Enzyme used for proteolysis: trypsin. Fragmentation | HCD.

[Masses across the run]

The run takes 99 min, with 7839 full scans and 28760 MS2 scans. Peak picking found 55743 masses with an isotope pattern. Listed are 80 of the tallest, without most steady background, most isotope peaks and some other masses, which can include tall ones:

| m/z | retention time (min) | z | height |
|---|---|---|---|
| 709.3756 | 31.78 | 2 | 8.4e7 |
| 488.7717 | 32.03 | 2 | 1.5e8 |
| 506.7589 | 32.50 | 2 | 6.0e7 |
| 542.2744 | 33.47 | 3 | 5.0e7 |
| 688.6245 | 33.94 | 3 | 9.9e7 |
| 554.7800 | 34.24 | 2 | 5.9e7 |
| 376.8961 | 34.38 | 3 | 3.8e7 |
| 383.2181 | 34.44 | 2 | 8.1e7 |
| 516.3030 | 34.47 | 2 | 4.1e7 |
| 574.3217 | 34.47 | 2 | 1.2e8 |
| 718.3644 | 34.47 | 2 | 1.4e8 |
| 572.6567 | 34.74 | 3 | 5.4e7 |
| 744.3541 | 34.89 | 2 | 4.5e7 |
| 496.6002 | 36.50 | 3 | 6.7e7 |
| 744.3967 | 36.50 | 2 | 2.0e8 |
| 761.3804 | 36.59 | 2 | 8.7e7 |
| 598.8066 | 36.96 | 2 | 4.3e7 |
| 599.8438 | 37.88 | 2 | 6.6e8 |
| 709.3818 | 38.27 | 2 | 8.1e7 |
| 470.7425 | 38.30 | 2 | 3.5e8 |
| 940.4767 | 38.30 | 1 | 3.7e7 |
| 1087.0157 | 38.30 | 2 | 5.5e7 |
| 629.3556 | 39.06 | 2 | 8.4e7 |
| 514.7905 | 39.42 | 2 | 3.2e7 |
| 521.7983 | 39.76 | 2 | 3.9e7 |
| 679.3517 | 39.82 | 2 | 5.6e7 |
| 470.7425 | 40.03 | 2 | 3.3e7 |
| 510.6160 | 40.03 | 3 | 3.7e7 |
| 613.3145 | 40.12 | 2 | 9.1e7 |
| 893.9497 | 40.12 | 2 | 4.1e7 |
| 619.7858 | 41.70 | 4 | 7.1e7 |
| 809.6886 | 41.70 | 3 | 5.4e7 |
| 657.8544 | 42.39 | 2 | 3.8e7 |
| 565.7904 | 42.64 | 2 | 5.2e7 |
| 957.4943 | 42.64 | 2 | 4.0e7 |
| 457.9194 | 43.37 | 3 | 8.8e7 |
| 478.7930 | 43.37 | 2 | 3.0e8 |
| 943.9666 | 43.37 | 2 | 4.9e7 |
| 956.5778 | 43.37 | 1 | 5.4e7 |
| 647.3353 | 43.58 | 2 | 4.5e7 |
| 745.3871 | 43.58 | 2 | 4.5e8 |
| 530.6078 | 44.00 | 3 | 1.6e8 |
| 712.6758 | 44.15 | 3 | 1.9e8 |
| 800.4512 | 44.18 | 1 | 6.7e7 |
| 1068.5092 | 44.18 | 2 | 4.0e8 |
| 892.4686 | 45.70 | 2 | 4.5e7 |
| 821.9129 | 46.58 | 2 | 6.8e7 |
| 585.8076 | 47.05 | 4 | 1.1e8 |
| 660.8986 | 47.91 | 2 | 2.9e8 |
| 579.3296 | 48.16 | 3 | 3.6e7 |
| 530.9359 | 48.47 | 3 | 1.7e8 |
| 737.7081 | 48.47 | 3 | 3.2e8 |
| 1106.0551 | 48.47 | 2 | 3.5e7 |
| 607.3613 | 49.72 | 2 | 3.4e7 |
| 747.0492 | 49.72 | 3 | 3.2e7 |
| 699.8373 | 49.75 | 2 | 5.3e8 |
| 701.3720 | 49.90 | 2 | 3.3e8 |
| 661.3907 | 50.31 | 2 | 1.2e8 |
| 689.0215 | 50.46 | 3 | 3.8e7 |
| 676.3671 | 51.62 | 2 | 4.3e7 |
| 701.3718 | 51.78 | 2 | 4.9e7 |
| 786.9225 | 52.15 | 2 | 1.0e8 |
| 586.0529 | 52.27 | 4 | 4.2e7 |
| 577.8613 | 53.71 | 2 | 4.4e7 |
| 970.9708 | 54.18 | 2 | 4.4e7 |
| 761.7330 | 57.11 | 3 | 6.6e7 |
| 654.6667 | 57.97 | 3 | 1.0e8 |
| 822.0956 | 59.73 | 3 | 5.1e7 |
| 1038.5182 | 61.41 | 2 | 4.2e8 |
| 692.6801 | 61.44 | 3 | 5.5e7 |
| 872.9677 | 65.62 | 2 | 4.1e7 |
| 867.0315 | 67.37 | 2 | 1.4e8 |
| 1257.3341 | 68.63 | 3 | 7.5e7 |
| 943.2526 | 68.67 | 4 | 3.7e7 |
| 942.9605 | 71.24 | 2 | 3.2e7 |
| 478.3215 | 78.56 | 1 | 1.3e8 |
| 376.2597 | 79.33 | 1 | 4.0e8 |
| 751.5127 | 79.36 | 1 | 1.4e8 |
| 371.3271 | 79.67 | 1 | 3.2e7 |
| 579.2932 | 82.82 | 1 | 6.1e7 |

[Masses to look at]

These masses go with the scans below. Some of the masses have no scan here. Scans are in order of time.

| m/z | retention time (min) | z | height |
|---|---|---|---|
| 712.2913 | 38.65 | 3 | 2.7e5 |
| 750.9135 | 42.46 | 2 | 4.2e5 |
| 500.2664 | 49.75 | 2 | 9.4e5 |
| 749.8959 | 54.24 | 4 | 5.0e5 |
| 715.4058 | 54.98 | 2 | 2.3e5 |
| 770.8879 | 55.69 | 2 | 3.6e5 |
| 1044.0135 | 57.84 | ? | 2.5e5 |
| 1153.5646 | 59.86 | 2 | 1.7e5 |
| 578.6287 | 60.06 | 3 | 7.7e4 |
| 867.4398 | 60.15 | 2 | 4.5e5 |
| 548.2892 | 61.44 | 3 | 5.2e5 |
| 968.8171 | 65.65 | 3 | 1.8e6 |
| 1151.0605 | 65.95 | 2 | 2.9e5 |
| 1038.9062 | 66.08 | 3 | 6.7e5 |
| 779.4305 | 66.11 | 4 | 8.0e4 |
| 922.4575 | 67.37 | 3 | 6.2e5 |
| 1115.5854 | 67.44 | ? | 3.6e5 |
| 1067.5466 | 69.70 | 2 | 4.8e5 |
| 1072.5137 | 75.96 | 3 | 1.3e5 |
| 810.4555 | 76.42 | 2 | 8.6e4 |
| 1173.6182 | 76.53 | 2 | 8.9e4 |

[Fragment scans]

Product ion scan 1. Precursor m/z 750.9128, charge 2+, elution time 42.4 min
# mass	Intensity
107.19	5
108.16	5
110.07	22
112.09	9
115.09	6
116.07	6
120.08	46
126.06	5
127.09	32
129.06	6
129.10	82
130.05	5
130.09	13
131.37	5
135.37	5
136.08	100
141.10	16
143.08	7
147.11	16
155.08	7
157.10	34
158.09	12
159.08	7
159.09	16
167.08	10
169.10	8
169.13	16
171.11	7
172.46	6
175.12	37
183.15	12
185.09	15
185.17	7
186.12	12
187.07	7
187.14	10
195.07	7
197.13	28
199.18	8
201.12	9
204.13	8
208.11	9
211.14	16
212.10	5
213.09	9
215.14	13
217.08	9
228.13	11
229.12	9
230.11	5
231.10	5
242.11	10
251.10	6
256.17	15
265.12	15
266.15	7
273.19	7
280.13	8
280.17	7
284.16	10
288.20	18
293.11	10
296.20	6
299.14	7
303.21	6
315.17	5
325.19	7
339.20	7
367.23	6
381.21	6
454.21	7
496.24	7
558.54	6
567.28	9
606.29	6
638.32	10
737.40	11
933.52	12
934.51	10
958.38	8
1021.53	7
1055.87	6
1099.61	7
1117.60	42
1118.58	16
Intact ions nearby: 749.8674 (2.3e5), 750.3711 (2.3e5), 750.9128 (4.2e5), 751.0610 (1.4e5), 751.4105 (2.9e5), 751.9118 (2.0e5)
Interpreted peaks: 175.12 (y1+ +R), 638.32 (y6+), 737.40 (y7+ +V), 933.52 (y9+ +PV), 1117.60 (y11+ +PS), 157.10 (b2+ +VG), 256.17 (b3+ +V), 158.09 (y1-NH3+), 129.10 (a2+), 266.15 (internal SPV-H2O), 284.16 (internal SPV), 296.20 (internal PVV), 325.19 (internal VQP), 367.23 (internal PVVA), 381.21 (internal PSPV), 112.09 (immonium R-NH3), 120.08 (immonium F)
Best match: VGVQPSPVVAAFSSR (confident)

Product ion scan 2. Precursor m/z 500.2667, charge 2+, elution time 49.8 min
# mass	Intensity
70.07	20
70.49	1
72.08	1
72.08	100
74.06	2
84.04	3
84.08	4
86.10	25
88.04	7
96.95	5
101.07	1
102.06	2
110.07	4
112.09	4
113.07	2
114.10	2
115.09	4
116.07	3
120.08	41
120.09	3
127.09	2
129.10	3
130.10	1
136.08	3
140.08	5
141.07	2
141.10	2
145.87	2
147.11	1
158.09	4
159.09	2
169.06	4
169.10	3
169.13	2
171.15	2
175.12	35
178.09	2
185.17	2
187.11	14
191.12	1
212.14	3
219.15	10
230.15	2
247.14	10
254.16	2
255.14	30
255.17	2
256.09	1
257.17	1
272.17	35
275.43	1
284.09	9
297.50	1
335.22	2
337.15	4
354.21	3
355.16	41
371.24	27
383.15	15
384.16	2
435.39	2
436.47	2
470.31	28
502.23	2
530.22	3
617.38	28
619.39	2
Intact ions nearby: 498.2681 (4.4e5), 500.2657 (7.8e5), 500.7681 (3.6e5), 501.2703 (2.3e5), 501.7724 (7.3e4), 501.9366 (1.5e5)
Interpreted peaks: 175.12 (y1+ +R), 272.17 (y2+ +P), 371.24 (y3+ +V), 470.31 (y4+ +V), 617.38 (y5+ +F), 169.06 (b2+ +[-17.0265]-QG), 284.09 (b3+ +D), 383.15 (b4+ +V), 530.22 (b5+ +F), 158.09 (y1-NH3+), 254.16 (y2-H2O+), 255.14 (y2-NH3+), 354.21 (y3-NH3+), 84.04 (a1+), 141.07 (a2+), 256.09 (a3+), 355.16 (a4+), 502.23 (a5+), 219.15 (internal VF-CO), 247.14 (internal VF), 70.07 (immonium P), 72.08 (immonium V), 88.04 (immonium D), 101.07 (immonium Q), 112.09 (immonium R-NH3), 120.08 (immonium F)
Best match: [-17.0265]-QGDVFVVPR (confident)

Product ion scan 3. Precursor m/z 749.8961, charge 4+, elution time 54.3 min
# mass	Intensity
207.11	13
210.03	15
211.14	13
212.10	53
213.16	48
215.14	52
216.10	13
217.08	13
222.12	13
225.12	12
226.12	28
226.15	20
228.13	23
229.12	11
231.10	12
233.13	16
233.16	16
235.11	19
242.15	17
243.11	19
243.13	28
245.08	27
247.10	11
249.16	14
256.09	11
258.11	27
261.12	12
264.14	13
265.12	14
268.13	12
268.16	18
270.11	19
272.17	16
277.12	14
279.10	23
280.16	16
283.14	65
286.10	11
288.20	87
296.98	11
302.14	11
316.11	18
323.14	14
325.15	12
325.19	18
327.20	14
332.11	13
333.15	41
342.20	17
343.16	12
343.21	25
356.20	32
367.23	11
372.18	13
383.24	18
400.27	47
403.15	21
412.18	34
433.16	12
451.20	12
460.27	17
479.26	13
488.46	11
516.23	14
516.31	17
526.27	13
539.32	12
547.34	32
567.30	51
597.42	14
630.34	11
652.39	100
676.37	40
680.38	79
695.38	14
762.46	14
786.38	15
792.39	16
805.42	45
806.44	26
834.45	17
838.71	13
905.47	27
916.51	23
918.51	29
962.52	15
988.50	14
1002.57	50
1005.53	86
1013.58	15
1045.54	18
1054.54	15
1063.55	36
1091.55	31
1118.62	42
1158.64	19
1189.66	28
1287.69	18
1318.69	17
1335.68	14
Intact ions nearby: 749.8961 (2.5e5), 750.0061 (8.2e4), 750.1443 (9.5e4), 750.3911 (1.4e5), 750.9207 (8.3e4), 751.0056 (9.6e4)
Interpreted peaks: 400.27 (y3+ +PKR), 547.34 (y4+ +F), 676.37 (y5+ +E), 805.42 (y6+ +E), 918.51 (y7+ +L), 1005.53 (y8+ +S), 1118.62 (y9+ +L), 1189.66 (y10+ +A), 1318.69 (y11+ +E), 356.20 (b3+ +AQR), 567.30 (b5+ +PN), 680.38 (b6+ +I), 834.45 (b8+ +PG), 962.52 (b9+ +Q), 1091.55 (b10+ +E), 383.24 (y3-NH3+), 988.50 (y8-NH3+), 652.39 (a6+), 268.16 (internal IPG), 283.14 (internal PGQ), 316.11 (internal DEA), 325.19 (internal PNI), 332.11 (internal SDE), 372.18 (internal LEE), 403.15 (internal SDEA), 412.18 (internal PGQE), 433.16 (internal TSDE), 479.26 (internal PNIPG)
Best match: AQRPNIPGQELGITSDEALSLEEFPKR with an M+1 precursor (confident)

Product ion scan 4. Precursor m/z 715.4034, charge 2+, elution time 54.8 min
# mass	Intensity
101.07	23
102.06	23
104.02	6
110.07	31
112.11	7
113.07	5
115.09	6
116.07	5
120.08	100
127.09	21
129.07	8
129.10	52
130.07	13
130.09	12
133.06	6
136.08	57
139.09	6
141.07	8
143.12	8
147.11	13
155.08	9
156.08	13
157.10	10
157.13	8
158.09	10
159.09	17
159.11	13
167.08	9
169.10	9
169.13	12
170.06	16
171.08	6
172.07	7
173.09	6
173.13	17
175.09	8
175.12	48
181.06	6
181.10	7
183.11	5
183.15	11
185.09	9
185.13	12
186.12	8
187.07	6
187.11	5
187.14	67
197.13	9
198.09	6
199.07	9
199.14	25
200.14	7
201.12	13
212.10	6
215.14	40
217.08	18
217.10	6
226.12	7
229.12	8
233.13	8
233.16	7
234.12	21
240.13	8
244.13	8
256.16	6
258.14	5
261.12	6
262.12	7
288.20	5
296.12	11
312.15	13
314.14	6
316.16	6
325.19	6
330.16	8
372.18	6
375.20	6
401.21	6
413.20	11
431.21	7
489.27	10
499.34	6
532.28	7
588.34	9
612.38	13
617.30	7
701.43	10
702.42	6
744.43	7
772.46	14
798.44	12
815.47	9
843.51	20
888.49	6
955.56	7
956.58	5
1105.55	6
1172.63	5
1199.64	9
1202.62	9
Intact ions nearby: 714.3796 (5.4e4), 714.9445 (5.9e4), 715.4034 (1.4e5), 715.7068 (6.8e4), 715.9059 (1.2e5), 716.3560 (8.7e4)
Interpreted peaks: no ion series assigned
Best match: unknown

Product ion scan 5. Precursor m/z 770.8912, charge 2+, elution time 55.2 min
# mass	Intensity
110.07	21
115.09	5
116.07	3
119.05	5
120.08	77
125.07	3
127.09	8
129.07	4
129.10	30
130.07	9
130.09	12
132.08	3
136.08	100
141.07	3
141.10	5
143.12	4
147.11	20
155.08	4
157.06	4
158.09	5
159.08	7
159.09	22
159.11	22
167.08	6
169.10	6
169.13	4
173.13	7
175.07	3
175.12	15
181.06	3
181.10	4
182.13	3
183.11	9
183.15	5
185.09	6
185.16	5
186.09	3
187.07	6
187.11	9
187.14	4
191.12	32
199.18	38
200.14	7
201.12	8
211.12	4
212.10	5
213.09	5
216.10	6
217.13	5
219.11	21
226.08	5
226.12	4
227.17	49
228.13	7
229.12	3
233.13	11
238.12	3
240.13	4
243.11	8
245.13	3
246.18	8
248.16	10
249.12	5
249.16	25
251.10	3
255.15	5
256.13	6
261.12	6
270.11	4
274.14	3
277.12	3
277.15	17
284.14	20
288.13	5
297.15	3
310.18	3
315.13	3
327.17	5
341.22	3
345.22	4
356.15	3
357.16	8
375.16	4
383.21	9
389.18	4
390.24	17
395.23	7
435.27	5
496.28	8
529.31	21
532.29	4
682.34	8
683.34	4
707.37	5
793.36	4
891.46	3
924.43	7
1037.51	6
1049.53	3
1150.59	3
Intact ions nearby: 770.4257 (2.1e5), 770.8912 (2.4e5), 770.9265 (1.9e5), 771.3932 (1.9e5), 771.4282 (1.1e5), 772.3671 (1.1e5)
Interpreted peaks: 147.11 (y1+ +K), 246.18 (y2+ +V), 529.31 (y4+ +PW), 891.46 (y7+ +SQF), 1049.53 (y9+ +SA), 219.11 (b2+ +AF), 129.10 (y1-H2O+), 130.09 (y1-NH3+), 288.13 (b3-H2O+), 375.16 (b4-H2O+), 191.12 (a2+), 256.13 (internal SSV-H2O), 274.14 (internal SSV), 383.21 (internal PWV), 120.08 (immonium F), 159.09 (immonium W)
Best match: AFSSVSASQFPWVK (fairly confident)

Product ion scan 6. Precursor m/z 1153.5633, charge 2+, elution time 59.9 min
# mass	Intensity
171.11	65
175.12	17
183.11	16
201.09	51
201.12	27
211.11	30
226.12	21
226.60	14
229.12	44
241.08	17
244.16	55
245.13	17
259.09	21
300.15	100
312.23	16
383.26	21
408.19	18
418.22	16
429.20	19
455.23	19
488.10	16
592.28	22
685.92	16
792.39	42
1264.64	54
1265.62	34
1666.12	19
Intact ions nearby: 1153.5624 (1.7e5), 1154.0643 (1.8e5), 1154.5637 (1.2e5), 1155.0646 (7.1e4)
Interpreted peaks: 244.16 (y2+ +PK), 418.22 (y3+ +C[+71.0371]), 592.28 (y5+ +SS), 792.39 (y7+ +SL), 1264.64 (y11+), 171.11 (b2+ +VA), 300.15 (b3+ +E), 183.11 (internal SL-H2O), 201.09 (internal AE), 201.12 (internal SL), 211.11 (internal EV-H2O), 226.12 (internal QP), 229.12 (internal EV), 241.08 (internal EE-H2O), 245.13 (internal PF), 259.09 (internal EE)
Best match: VAEVEESGIQPFVESLSSC[+71.0371]PK (tentative)

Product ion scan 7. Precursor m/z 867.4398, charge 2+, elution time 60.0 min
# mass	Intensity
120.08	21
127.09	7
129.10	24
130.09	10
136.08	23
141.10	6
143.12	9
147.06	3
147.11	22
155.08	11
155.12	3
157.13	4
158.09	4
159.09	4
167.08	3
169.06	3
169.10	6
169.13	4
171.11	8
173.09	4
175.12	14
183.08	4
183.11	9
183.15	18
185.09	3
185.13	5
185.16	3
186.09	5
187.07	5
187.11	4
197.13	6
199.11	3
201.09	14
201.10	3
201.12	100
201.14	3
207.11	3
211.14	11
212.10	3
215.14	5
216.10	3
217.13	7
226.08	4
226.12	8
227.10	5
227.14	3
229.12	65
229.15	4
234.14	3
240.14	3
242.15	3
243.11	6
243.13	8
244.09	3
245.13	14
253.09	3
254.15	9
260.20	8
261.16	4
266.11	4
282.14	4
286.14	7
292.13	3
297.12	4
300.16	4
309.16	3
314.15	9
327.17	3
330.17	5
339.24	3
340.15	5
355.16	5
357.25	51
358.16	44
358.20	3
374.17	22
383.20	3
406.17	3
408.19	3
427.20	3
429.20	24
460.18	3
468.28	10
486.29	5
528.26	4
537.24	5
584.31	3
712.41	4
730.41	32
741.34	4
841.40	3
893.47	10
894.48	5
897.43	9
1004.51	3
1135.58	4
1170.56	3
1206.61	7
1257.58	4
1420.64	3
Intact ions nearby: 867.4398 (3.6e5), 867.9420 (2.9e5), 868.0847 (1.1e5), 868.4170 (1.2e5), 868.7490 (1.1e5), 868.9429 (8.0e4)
Interpreted peaks: 147.11 (y1+ +K), 260.20 (y2+ +L), 357.25 (y3+ +P), 486.29 (y4+ +E), 730.41 (y6+ +PF), 893.47 (y7+ +Y), 1135.58 (y9+ +NQ), 1206.61 (y10+ +A), 229.12 (b2+ +DL), 358.16 (b3+ +E), 429.20 (b4+ +A), 528.26 (b5+ +V), 841.40 (b8+ +ANQ), 129.10 (y1-H2O+), 130.09 (y1-NH3+), 339.24 (y3-H2O+), 468.28 (y4-H2O+), 712.41 (y6-H2O+), 1004.51 (y8-NH3+), 340.15 (b3-H2O+), 201.12 (a2+), 330.17 (a3+), 143.12 (internal AV-CO), 158.09 (internal AN-CO), 171.11 (internal AV), 173.09 (internal EA-CO), 183.08 (internal EA-H2O), 183.15 (internal PL-CO), 186.09 (internal AN), 199.11 (internal EP-CO), 201.09 (internal EA), 211.14 (internal PL), 215.14 (internal LE-CO), 217.13 (internal PF-CO), 227.10 (internal EP), 242.15 (internal AVA), 243.11 (internal NQ), 243.13 (internal LE), 245.13 (internal PF), 282.14 (internal EAV-H2O), 292.13 (internal QY), 300.16 (internal EAV), 314.15 (internal ANQ), 374.17 (internal PFE), 406.17 (internal NQY), 408.19 (internal YPF), 584.31 (internal PFEPL), 120.08 (immonium F), 136.08 (immonium Y)
Best match: DLEAVANQYPFEPLK (confident)

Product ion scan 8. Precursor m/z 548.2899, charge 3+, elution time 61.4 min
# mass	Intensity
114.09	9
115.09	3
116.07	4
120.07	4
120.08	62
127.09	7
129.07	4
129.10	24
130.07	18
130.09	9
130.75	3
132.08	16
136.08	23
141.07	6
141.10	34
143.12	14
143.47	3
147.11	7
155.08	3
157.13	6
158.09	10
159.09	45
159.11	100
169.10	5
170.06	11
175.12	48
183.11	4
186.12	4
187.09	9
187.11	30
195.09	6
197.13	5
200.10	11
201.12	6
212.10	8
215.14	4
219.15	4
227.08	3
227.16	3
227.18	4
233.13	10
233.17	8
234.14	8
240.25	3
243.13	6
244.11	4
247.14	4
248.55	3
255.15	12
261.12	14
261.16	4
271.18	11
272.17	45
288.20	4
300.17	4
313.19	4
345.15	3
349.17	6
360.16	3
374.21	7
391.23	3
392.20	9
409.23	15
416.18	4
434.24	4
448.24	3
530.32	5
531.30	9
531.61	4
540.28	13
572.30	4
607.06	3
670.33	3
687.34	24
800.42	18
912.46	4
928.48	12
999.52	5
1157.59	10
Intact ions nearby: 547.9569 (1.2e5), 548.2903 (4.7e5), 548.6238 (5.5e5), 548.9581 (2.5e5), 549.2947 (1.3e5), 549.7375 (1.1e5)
Interpreted peaks: 175.12 (y1+ +R), 272.17 (y2+ +P), 409.23 (y3+ +H), 540.28 (y4+ +M), 687.34 (y5+ +F), 800.42 (y6+ +L), 928.48 (y7+ +Q), 999.52 (y8+ +A), 1157.59 (y10+ +GT), 187.11 (b2+ +SV), 158.09 (y1-NH3+), 255.15 (y2-NH3+), 392.20 (y3-NH3+), 670.33 (y5-NH3+), 169.10 (b2-H2O+), 159.11 (a2+), 200.10 (internal AQ), 233.17 (internal LF-CO), 244.11 (internal WG), 261.16 (internal LF), 313.19 (internal AQL), 120.08 (immonium F), 159.09 (immonium W)
Best match: SVLWGTAQLFMHPR (confident)

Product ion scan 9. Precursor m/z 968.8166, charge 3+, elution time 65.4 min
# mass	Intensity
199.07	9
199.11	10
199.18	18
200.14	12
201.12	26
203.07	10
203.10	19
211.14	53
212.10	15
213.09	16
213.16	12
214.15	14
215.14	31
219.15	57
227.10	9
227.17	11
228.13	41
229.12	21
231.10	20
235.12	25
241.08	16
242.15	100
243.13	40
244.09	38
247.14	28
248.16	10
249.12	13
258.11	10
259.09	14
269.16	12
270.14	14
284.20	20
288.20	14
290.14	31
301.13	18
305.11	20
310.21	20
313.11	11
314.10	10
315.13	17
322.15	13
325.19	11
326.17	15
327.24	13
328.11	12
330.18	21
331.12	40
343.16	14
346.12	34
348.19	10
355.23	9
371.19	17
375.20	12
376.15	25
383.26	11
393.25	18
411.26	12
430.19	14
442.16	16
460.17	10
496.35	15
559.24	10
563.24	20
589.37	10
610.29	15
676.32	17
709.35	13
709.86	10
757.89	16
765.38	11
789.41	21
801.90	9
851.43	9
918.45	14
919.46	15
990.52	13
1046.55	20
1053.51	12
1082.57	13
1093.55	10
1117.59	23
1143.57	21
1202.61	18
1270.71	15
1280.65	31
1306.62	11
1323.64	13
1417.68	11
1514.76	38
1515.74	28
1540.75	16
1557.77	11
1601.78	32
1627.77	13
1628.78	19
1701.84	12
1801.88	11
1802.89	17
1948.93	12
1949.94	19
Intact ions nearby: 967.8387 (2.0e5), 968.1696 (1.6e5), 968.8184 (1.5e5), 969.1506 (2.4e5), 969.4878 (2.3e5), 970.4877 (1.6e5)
Interpreted peaks: no ion series assigned
Best match: unidentified

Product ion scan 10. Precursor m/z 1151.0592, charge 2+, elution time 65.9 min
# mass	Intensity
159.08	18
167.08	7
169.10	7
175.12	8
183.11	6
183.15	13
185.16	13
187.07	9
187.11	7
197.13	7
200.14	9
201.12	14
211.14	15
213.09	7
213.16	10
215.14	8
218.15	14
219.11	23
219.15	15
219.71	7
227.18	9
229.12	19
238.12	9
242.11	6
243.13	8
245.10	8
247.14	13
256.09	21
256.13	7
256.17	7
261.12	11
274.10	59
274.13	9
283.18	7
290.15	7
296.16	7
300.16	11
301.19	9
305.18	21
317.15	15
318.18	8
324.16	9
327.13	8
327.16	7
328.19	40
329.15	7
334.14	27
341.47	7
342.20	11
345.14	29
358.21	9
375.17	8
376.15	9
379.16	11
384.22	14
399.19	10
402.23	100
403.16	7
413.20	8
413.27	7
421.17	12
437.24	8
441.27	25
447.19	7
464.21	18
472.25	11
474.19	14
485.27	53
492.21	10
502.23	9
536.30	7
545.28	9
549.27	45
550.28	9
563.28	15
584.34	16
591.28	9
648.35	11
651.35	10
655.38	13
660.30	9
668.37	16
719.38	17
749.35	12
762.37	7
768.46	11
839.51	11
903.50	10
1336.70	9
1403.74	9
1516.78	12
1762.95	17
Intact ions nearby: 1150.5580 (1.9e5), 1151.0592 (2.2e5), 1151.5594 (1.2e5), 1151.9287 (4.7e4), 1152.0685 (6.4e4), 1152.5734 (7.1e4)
Interpreted peaks: 218.15 (y2+ +AK), 305.18 (y3+ +S), 402.23 (y4+ +P), 549.27 (y5+ +M[+15.9949]), 648.35 (y6+ +V), 719.38 (y7+ +A), 903.50 (y9+ +AL), 159.08 (b2+ +AS), 274.10 (b3+ +D), 345.14 (b4+ +A), 492.21 (b5+ +F), 591.28 (b6+ +V), 200.14 (y2-H2O+), 201.12 (y2-NH3+), 384.22 (y4-H2O+), 485.27 (y5-CH4SO+), 584.34 (y6-CH4SO+), 655.38 (y7-CH4SO+), 768.46 (y8-CH4SO+), 256.09 (b3-H2O+), 327.13 (b4-H2O+), 474.19 (b5-H2O+), 317.15 (a4+), 464.21 (a5+), 563.28 (a6+), 238.12 (internal PSA-H2O), 256.13 (internal PSA), 256.17 (internal ALA), 300.16 (internal LAD), 318.18 (internal AFV), 334.14 (internal DAF), 342.20 (internal VEL), 379.16 (internal ASGY), 421.17 (internal SDAF)
Best match: ASDAFVELADASGYALAVM[+15.9949]PSAK with an M+1 precursor (confident)

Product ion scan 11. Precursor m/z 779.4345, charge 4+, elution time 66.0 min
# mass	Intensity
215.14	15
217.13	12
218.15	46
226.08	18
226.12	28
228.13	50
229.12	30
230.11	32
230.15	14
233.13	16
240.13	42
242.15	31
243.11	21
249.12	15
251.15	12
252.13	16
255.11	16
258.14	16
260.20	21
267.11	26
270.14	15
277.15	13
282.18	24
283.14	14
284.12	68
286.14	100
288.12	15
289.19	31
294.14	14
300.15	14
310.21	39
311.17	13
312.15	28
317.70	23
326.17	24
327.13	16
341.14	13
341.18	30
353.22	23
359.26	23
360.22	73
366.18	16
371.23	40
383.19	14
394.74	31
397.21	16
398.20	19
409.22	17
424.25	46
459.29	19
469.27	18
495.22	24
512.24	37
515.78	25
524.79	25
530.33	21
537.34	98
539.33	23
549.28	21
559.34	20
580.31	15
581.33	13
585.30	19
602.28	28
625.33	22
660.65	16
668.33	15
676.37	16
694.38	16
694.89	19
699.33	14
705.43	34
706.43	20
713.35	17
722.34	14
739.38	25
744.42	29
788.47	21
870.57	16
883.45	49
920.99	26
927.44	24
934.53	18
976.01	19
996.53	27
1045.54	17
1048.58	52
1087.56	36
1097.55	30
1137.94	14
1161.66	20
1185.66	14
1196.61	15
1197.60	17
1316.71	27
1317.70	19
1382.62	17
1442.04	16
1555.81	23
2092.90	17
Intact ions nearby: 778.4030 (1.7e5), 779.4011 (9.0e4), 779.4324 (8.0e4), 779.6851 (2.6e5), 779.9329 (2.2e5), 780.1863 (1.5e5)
Interpreted peaks: 218.15 (y2+ +AK), 289.19 (y3+ +A), 360.22 (y4+ +A), 459.29 (y5+ +V), 230.15 (y5++), 530.33 (y6+ +A), 744.42 (y8+ +DV), 1087.56 (y11+ +EDV), 1316.71 (y13+ +TK), 694.38 (y14++ +A), 1555.81 (y16+ +PA), 920.99 (y19++ +GDI), 310.21 (b3+ +IPV), 537.34 (b5+ +IN), 705.43 (b7+ +PA), 934.53 (b9+ +TQ), 1048.58 (b10+ +N), 1161.66 (b11+ +I), 883.45 (y18-H2O++), 788.47 (b8-H2O+), 240.13 (internal PAA), 242.15 (internal AVA), 252.13 (internal PAT-H2O), 270.14 (internal PAT), 282.18 (internal IPA), 283.14 (internal NPA), 286.14 (internal IGD), 326.17 (internal DIP), 341.18 (internal PAAT), 353.22 (internal IPAA), 383.19 (internal GDIP), 398.20 (internal PATQ), 424.25 (internal PVIN), 469.27 (internal QNII), 512.24 (internal PATQN), 625.33 (internal PATQNI)
Best match: IPVINPATQNIIGDIPAATKEDVDVAVAAAK (confident)

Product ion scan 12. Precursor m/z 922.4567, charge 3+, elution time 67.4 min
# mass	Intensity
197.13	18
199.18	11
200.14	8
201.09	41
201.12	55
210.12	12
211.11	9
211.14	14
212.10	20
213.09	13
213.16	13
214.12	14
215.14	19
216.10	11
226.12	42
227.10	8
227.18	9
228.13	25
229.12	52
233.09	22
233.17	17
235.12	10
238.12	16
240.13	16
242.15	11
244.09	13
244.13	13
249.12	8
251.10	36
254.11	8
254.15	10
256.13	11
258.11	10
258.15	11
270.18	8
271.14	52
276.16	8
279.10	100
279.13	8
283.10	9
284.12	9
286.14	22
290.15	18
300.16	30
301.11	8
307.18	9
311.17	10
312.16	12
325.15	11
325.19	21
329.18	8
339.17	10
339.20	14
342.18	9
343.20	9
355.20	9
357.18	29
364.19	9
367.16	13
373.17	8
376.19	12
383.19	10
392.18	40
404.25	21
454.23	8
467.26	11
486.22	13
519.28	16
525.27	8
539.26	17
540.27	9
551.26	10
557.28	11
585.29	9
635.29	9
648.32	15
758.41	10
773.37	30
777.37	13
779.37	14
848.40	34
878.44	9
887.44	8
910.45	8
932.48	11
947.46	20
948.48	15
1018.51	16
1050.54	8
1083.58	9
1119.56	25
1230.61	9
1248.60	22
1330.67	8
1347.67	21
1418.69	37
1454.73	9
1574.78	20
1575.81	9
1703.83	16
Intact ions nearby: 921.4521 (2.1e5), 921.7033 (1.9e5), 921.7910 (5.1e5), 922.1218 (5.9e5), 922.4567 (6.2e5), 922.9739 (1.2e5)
Interpreted peaks: 276.16 (y2+ +EK), 404.25 (y3+ +K), 519.28 (y4+ +D), 648.32 (y5+ +E), 777.37 (y6+ +E), 848.40 (y7+ +A), 947.46 (y8+ +V), 1018.51 (y9+ +A), 1119.56 (y10+ +T), 1248.60 (y11+ +E), 1347.67 (y12+ +V), 1418.69 (y13+ +A), 1574.78 (y15+ +GV), 1703.83 (y16+ +E), 279.10 (b2+ +YD), 392.18 (b3+ +I), 258.15 (y2-H2O+), 251.10 (a2+), 364.19 (a3+), 228.13 (internal GVA), 242.15 (internal AVA), 270.18 (internal VAV), 286.14 (internal VEG), 300.16 (internal VAE), 343.20 (internal TAVA), 357.18 (internal GVAE), 373.17 (internal EDK)
Best match: YDIVN[+0.9840]GVAEVEGVAVETAVAEEDKEK with an M+1 precursor (tentative) or YDIVNGVAEVEGVAVETAVAEEDKEK with an M+2 precursor (doubtful)
The extra dalton could be deamidation or an isotope peak.

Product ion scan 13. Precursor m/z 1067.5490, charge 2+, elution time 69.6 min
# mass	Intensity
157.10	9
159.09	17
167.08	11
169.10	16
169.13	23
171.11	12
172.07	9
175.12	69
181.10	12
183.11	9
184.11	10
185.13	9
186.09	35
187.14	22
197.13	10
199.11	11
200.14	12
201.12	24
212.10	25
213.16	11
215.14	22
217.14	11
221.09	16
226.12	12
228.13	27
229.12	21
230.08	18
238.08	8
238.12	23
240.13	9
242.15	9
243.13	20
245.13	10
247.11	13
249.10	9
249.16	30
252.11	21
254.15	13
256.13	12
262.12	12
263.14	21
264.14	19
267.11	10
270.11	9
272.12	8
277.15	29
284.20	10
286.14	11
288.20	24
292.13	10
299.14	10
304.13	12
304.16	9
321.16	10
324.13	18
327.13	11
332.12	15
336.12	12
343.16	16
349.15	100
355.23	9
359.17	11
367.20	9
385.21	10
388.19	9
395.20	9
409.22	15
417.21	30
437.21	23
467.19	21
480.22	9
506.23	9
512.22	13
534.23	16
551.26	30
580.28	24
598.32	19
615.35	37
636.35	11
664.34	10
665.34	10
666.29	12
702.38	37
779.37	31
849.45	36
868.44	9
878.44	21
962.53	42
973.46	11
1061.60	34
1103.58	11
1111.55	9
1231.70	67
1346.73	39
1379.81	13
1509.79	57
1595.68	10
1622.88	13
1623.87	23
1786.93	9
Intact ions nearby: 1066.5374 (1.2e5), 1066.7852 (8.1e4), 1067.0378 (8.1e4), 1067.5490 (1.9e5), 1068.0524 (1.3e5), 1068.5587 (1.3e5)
Interpreted peaks: 175.12 (y1+ +R), 304.16 (y2+ +E), 615.35 (y5+ +PTI), 702.38 (y6+ +S), 849.45 (y7+ +F), 962.53 (y8+ +L), 1061.60 (y9+ +V), 1231.70 (y11+ +GL), 1346.73 (y12+ +D), 1509.79 (y13+ +Y), 1622.88 (y14+ +L), 221.09 (b2+ +YG), 349.15 (b3+ +Q), 512.22 (b4+ +Y), 598.32 (y5-NH3+), 332.12 (b3-NH3+), 321.16 (a3+), 336.12 (internal YDG), 385.21 (internal DGLV), 1623.87 (y14+ iso1)
Best match: YGQYLYDGLVLFSPTIER (confident)

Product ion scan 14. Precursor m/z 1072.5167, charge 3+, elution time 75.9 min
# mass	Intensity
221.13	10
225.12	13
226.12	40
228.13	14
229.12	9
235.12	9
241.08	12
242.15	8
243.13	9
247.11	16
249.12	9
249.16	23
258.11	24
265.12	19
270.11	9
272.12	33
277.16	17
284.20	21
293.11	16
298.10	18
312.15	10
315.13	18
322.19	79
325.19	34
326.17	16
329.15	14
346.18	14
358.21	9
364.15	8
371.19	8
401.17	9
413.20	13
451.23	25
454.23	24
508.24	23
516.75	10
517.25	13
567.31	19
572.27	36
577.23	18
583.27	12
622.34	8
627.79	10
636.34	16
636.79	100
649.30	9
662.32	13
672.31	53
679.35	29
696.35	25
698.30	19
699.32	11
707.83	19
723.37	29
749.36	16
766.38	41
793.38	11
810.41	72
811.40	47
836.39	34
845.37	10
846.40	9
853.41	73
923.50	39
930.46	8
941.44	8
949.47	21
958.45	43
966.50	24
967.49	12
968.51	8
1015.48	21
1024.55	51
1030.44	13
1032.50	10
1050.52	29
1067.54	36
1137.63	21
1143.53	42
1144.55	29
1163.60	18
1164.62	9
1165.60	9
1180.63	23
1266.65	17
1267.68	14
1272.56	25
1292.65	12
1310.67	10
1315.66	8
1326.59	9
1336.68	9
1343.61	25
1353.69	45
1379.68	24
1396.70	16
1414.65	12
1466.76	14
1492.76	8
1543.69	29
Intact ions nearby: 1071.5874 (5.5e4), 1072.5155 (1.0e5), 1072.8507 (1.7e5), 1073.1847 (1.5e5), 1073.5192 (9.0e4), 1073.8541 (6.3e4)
Interpreted peaks: 322.19 (y2+ +FR), 451.23 (y3+ +E), 226.12 (y3++), 622.34 (y4+ +K[+43.0058]), 679.35 (y5+ +G), 766.38 (y6+ +S), 853.41 (y7+ +S), 966.50 (y8+ +L), 1067.54 (y9+ +T), 1180.63 (y10+ +L), 1396.70 (y12+ +SE), 325.19 (b3+ +IPN), 567.31 (b5+ +LE), 696.35 (b6+ +E), 811.40 (b7+ +D), 958.45 (b8+ +F), 1015.48 (b9+ +G), 1143.53 (b10+ +Q), 1272.56 (b11+ +E), 1343.61 (b12+ +A), 1414.65 (b13+ +A), 1543.69 (b14+ +E), 662.32 (y5-NH3+), 749.36 (y6-NH3+), 836.39 (y7-NH3+), 949.47 (y8-NH3+), 1050.52 (y9-NH3+), 1163.60 (y10-NH3+), 1292.65 (y11-NH3+), 1379.68 (y12-NH3+), 1492.76 (y13-NH3+), 793.38 (b7-H2O+), 941.44 (b8-NH3+), 1326.59 (b12-NH3+), 930.46 (a8+), 225.12 (internal LE-H2O), 228.13 (internal NL), 243.13 (internal LE), 249.16 (internal YL-CO), 258.11 (internal QE), 265.12 (internal EY-CO), 272.12 (internal EAA), 277.16 (internal YL), 293.11 (internal EY), 315.13 (internal GQE), 329.15 (internal QEA), 364.15 (internal AEY), 454.23 (internal PNLE), 583.27 (internal PNLEE), 698.30 (internal PNLEED)
Best match: IPNLEEDFGQEAAEYLSELTLSSGK[+43.0058]EFR (leaning) or PINLEEDFGQEAAEYLSELTLSSGK[+43.0058]EFR (doubtful)
The peaks leave doubt about the order of one residue pair.

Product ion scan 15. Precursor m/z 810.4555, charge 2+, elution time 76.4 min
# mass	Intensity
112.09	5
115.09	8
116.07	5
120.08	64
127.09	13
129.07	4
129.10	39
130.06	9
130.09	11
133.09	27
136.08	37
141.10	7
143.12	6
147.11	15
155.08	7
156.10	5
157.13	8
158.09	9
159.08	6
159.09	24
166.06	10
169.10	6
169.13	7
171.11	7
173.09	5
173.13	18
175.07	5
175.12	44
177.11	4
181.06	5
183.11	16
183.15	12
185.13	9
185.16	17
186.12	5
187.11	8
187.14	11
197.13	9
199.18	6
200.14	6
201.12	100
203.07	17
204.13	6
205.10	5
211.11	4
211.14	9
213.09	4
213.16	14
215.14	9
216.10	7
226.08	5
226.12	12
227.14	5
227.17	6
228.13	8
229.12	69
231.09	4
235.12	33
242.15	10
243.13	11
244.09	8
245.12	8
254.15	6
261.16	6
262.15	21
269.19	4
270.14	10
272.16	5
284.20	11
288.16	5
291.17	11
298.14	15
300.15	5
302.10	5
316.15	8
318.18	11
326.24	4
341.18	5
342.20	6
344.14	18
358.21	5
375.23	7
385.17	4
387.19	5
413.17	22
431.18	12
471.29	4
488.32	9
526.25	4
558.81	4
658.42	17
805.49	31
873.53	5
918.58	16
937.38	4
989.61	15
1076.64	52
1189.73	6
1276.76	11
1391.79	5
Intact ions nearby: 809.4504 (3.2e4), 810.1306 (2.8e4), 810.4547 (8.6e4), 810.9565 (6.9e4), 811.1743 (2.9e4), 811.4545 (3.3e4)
Interpreted peaks: 175.12 (y1+ +R), 262.15 (y2+ +S), 375.23 (y3+ +I), 488.32 (y4+ +L), 658.42 (y6+ +GL), 805.49 (y7+ +F), 918.58 (y8+ +L), 989.61 (y9+ +A), 1076.64 (y10+ +S), 1189.73 (y11+ +I), 1276.76 (y12+ +S), 1391.79 (y13+ +D), 229.12 (b2+ +DL), 344.14 (b3+ +D), 431.18 (b4+ +S), 158.09 (y1-NH3+), 245.12 (y2-NH3+), 358.21 (y3-NH3+), 471.29 (y4-NH3+), 211.11 (b2-H2O+), 413.17 (b4-H2O+), 526.25 (b5-H2O+), 201.12 (a2+), 316.15 (a3+), 143.12 (internal GL-CO), 157.13 (internal AL-CO), 159.08 (internal SA), 171.11 (internal GL), 175.07 (internal DS-CO), 185.13 (internal AL), 199.18 (internal LL-CO), 203.07 (internal DS), 205.10 (internal FG), 227.17 (internal LL), 254.15 (internal ISA-H2O), 261.16 (internal LF), 270.14 (internal SIS-H2O), 272.16 (internal ISA), 284.20 (internal GLL), 288.16 (internal SIS), 318.18 (internal LFG), 112.09 (immonium R-NH3), 120.08 (immonium F)
Best match: DLDSISALFGLLISR (confident)

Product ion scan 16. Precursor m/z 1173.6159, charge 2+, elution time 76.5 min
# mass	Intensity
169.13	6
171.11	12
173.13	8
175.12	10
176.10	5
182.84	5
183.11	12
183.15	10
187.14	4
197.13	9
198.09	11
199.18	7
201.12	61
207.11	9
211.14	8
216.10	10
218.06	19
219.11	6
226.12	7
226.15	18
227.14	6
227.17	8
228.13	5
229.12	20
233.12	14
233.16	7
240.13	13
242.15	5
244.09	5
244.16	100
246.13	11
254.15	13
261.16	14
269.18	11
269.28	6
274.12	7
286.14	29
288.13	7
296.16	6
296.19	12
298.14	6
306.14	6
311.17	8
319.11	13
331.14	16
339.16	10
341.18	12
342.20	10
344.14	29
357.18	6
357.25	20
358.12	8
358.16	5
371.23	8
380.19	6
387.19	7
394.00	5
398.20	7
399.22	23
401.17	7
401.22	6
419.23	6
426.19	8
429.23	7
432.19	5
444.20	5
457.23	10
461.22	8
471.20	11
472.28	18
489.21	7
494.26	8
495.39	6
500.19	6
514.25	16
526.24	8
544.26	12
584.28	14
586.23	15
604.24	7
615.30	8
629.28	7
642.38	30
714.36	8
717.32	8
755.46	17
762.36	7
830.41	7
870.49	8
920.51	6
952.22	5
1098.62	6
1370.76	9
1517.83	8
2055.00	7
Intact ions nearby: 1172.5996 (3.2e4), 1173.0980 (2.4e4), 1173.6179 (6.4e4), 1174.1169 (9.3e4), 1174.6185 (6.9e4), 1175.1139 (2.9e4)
Interpreted peaks: 244.16 (y2+ +PK), 357.25 (y3+ +L), 472.28 (y4+ +D), 642.38 (y6+ +GI), 755.46 (y7+ +I), 870.49 (y8+ +D), 229.12 (b2+ +DI), 286.14 (b3+ +G), 387.19 (b4+ +T), 604.24 (b6+ +GC[+57.0215]), 717.32 (b7+ +L), 830.41 (b8+ +L), 226.15 (y2-H2O+), 227.14 (y2-NH3+), 426.19 (b5-H2O+), 586.23 (b6-H2O+), 201.12 (a2+), 198.09 (internal GTG-H2O), 216.10 (internal GTG), 288.13 (internal FAS-H2O), 306.14 (internal FAS), 319.11 (internal TGC[+57.0215]), 331.14 (internal GC[+57.0215]L), 342.20 (internal LLD), 344.14 (internal LDD), 399.22 (internal DIGI), 401.17 (internal DDIG), 419.23 (internal LFAS), 429.23 (internal SLLD), 432.19 (internal TGC[+57.0215]L), 457.23 (internal LLDD)
Best match: DIGTGC[+57.0215]LLFASLLDDIGIDLPK (confident)

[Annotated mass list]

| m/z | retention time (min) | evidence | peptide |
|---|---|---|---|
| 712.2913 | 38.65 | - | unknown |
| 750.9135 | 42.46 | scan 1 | VGVQPSPVVAAFSSR |
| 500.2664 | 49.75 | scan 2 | [-17.0265]-QGDVFVVPR |
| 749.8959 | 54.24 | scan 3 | AQRPNIPGQELGITSDEALSLEEFPKR with an M+1 precursor |
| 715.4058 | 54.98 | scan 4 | unknown |
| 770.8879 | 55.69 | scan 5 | AFSSVSASQFPWVK |
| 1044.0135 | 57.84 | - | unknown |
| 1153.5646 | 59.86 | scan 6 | VAEVEESGIQPFVESLSSC[+71.0371]PK (only a guess) |
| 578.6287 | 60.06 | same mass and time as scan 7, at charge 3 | DLEAVANQYPFEPLK |
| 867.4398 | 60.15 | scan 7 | DLEAVANQYPFEPLK |
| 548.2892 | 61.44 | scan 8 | SVLWGTAQLFMHPR |
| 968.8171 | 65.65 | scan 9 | unknown |
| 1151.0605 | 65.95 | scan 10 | ASDAFVELADASGYALAVM[+15.9949]PSAK with an M+1 precursor |
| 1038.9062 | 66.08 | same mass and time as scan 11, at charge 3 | IPVINPATQNIIGDIPAATKEDVDVAVAAAK |
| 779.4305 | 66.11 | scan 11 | IPVINPATQNIIGDIPAATKEDVDVAVAAAK |
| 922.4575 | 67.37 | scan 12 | YDIVN[+0.9840]GVAEVEGVAVETAVAEEDKEK with an M+1 precursor (uncertain) |
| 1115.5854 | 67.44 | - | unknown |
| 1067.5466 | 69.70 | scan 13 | YGQYLYDGLVLFSPTIER |
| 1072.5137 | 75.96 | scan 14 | IPNLEEDFGQEAAEYLSELTLSSGK[+43.0058]EFR (uncertain) |
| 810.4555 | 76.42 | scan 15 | DLDSISALFGLLISR |
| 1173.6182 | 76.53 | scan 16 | DIGTGC[+57.0215]LLFASLLDDIGIDLPK |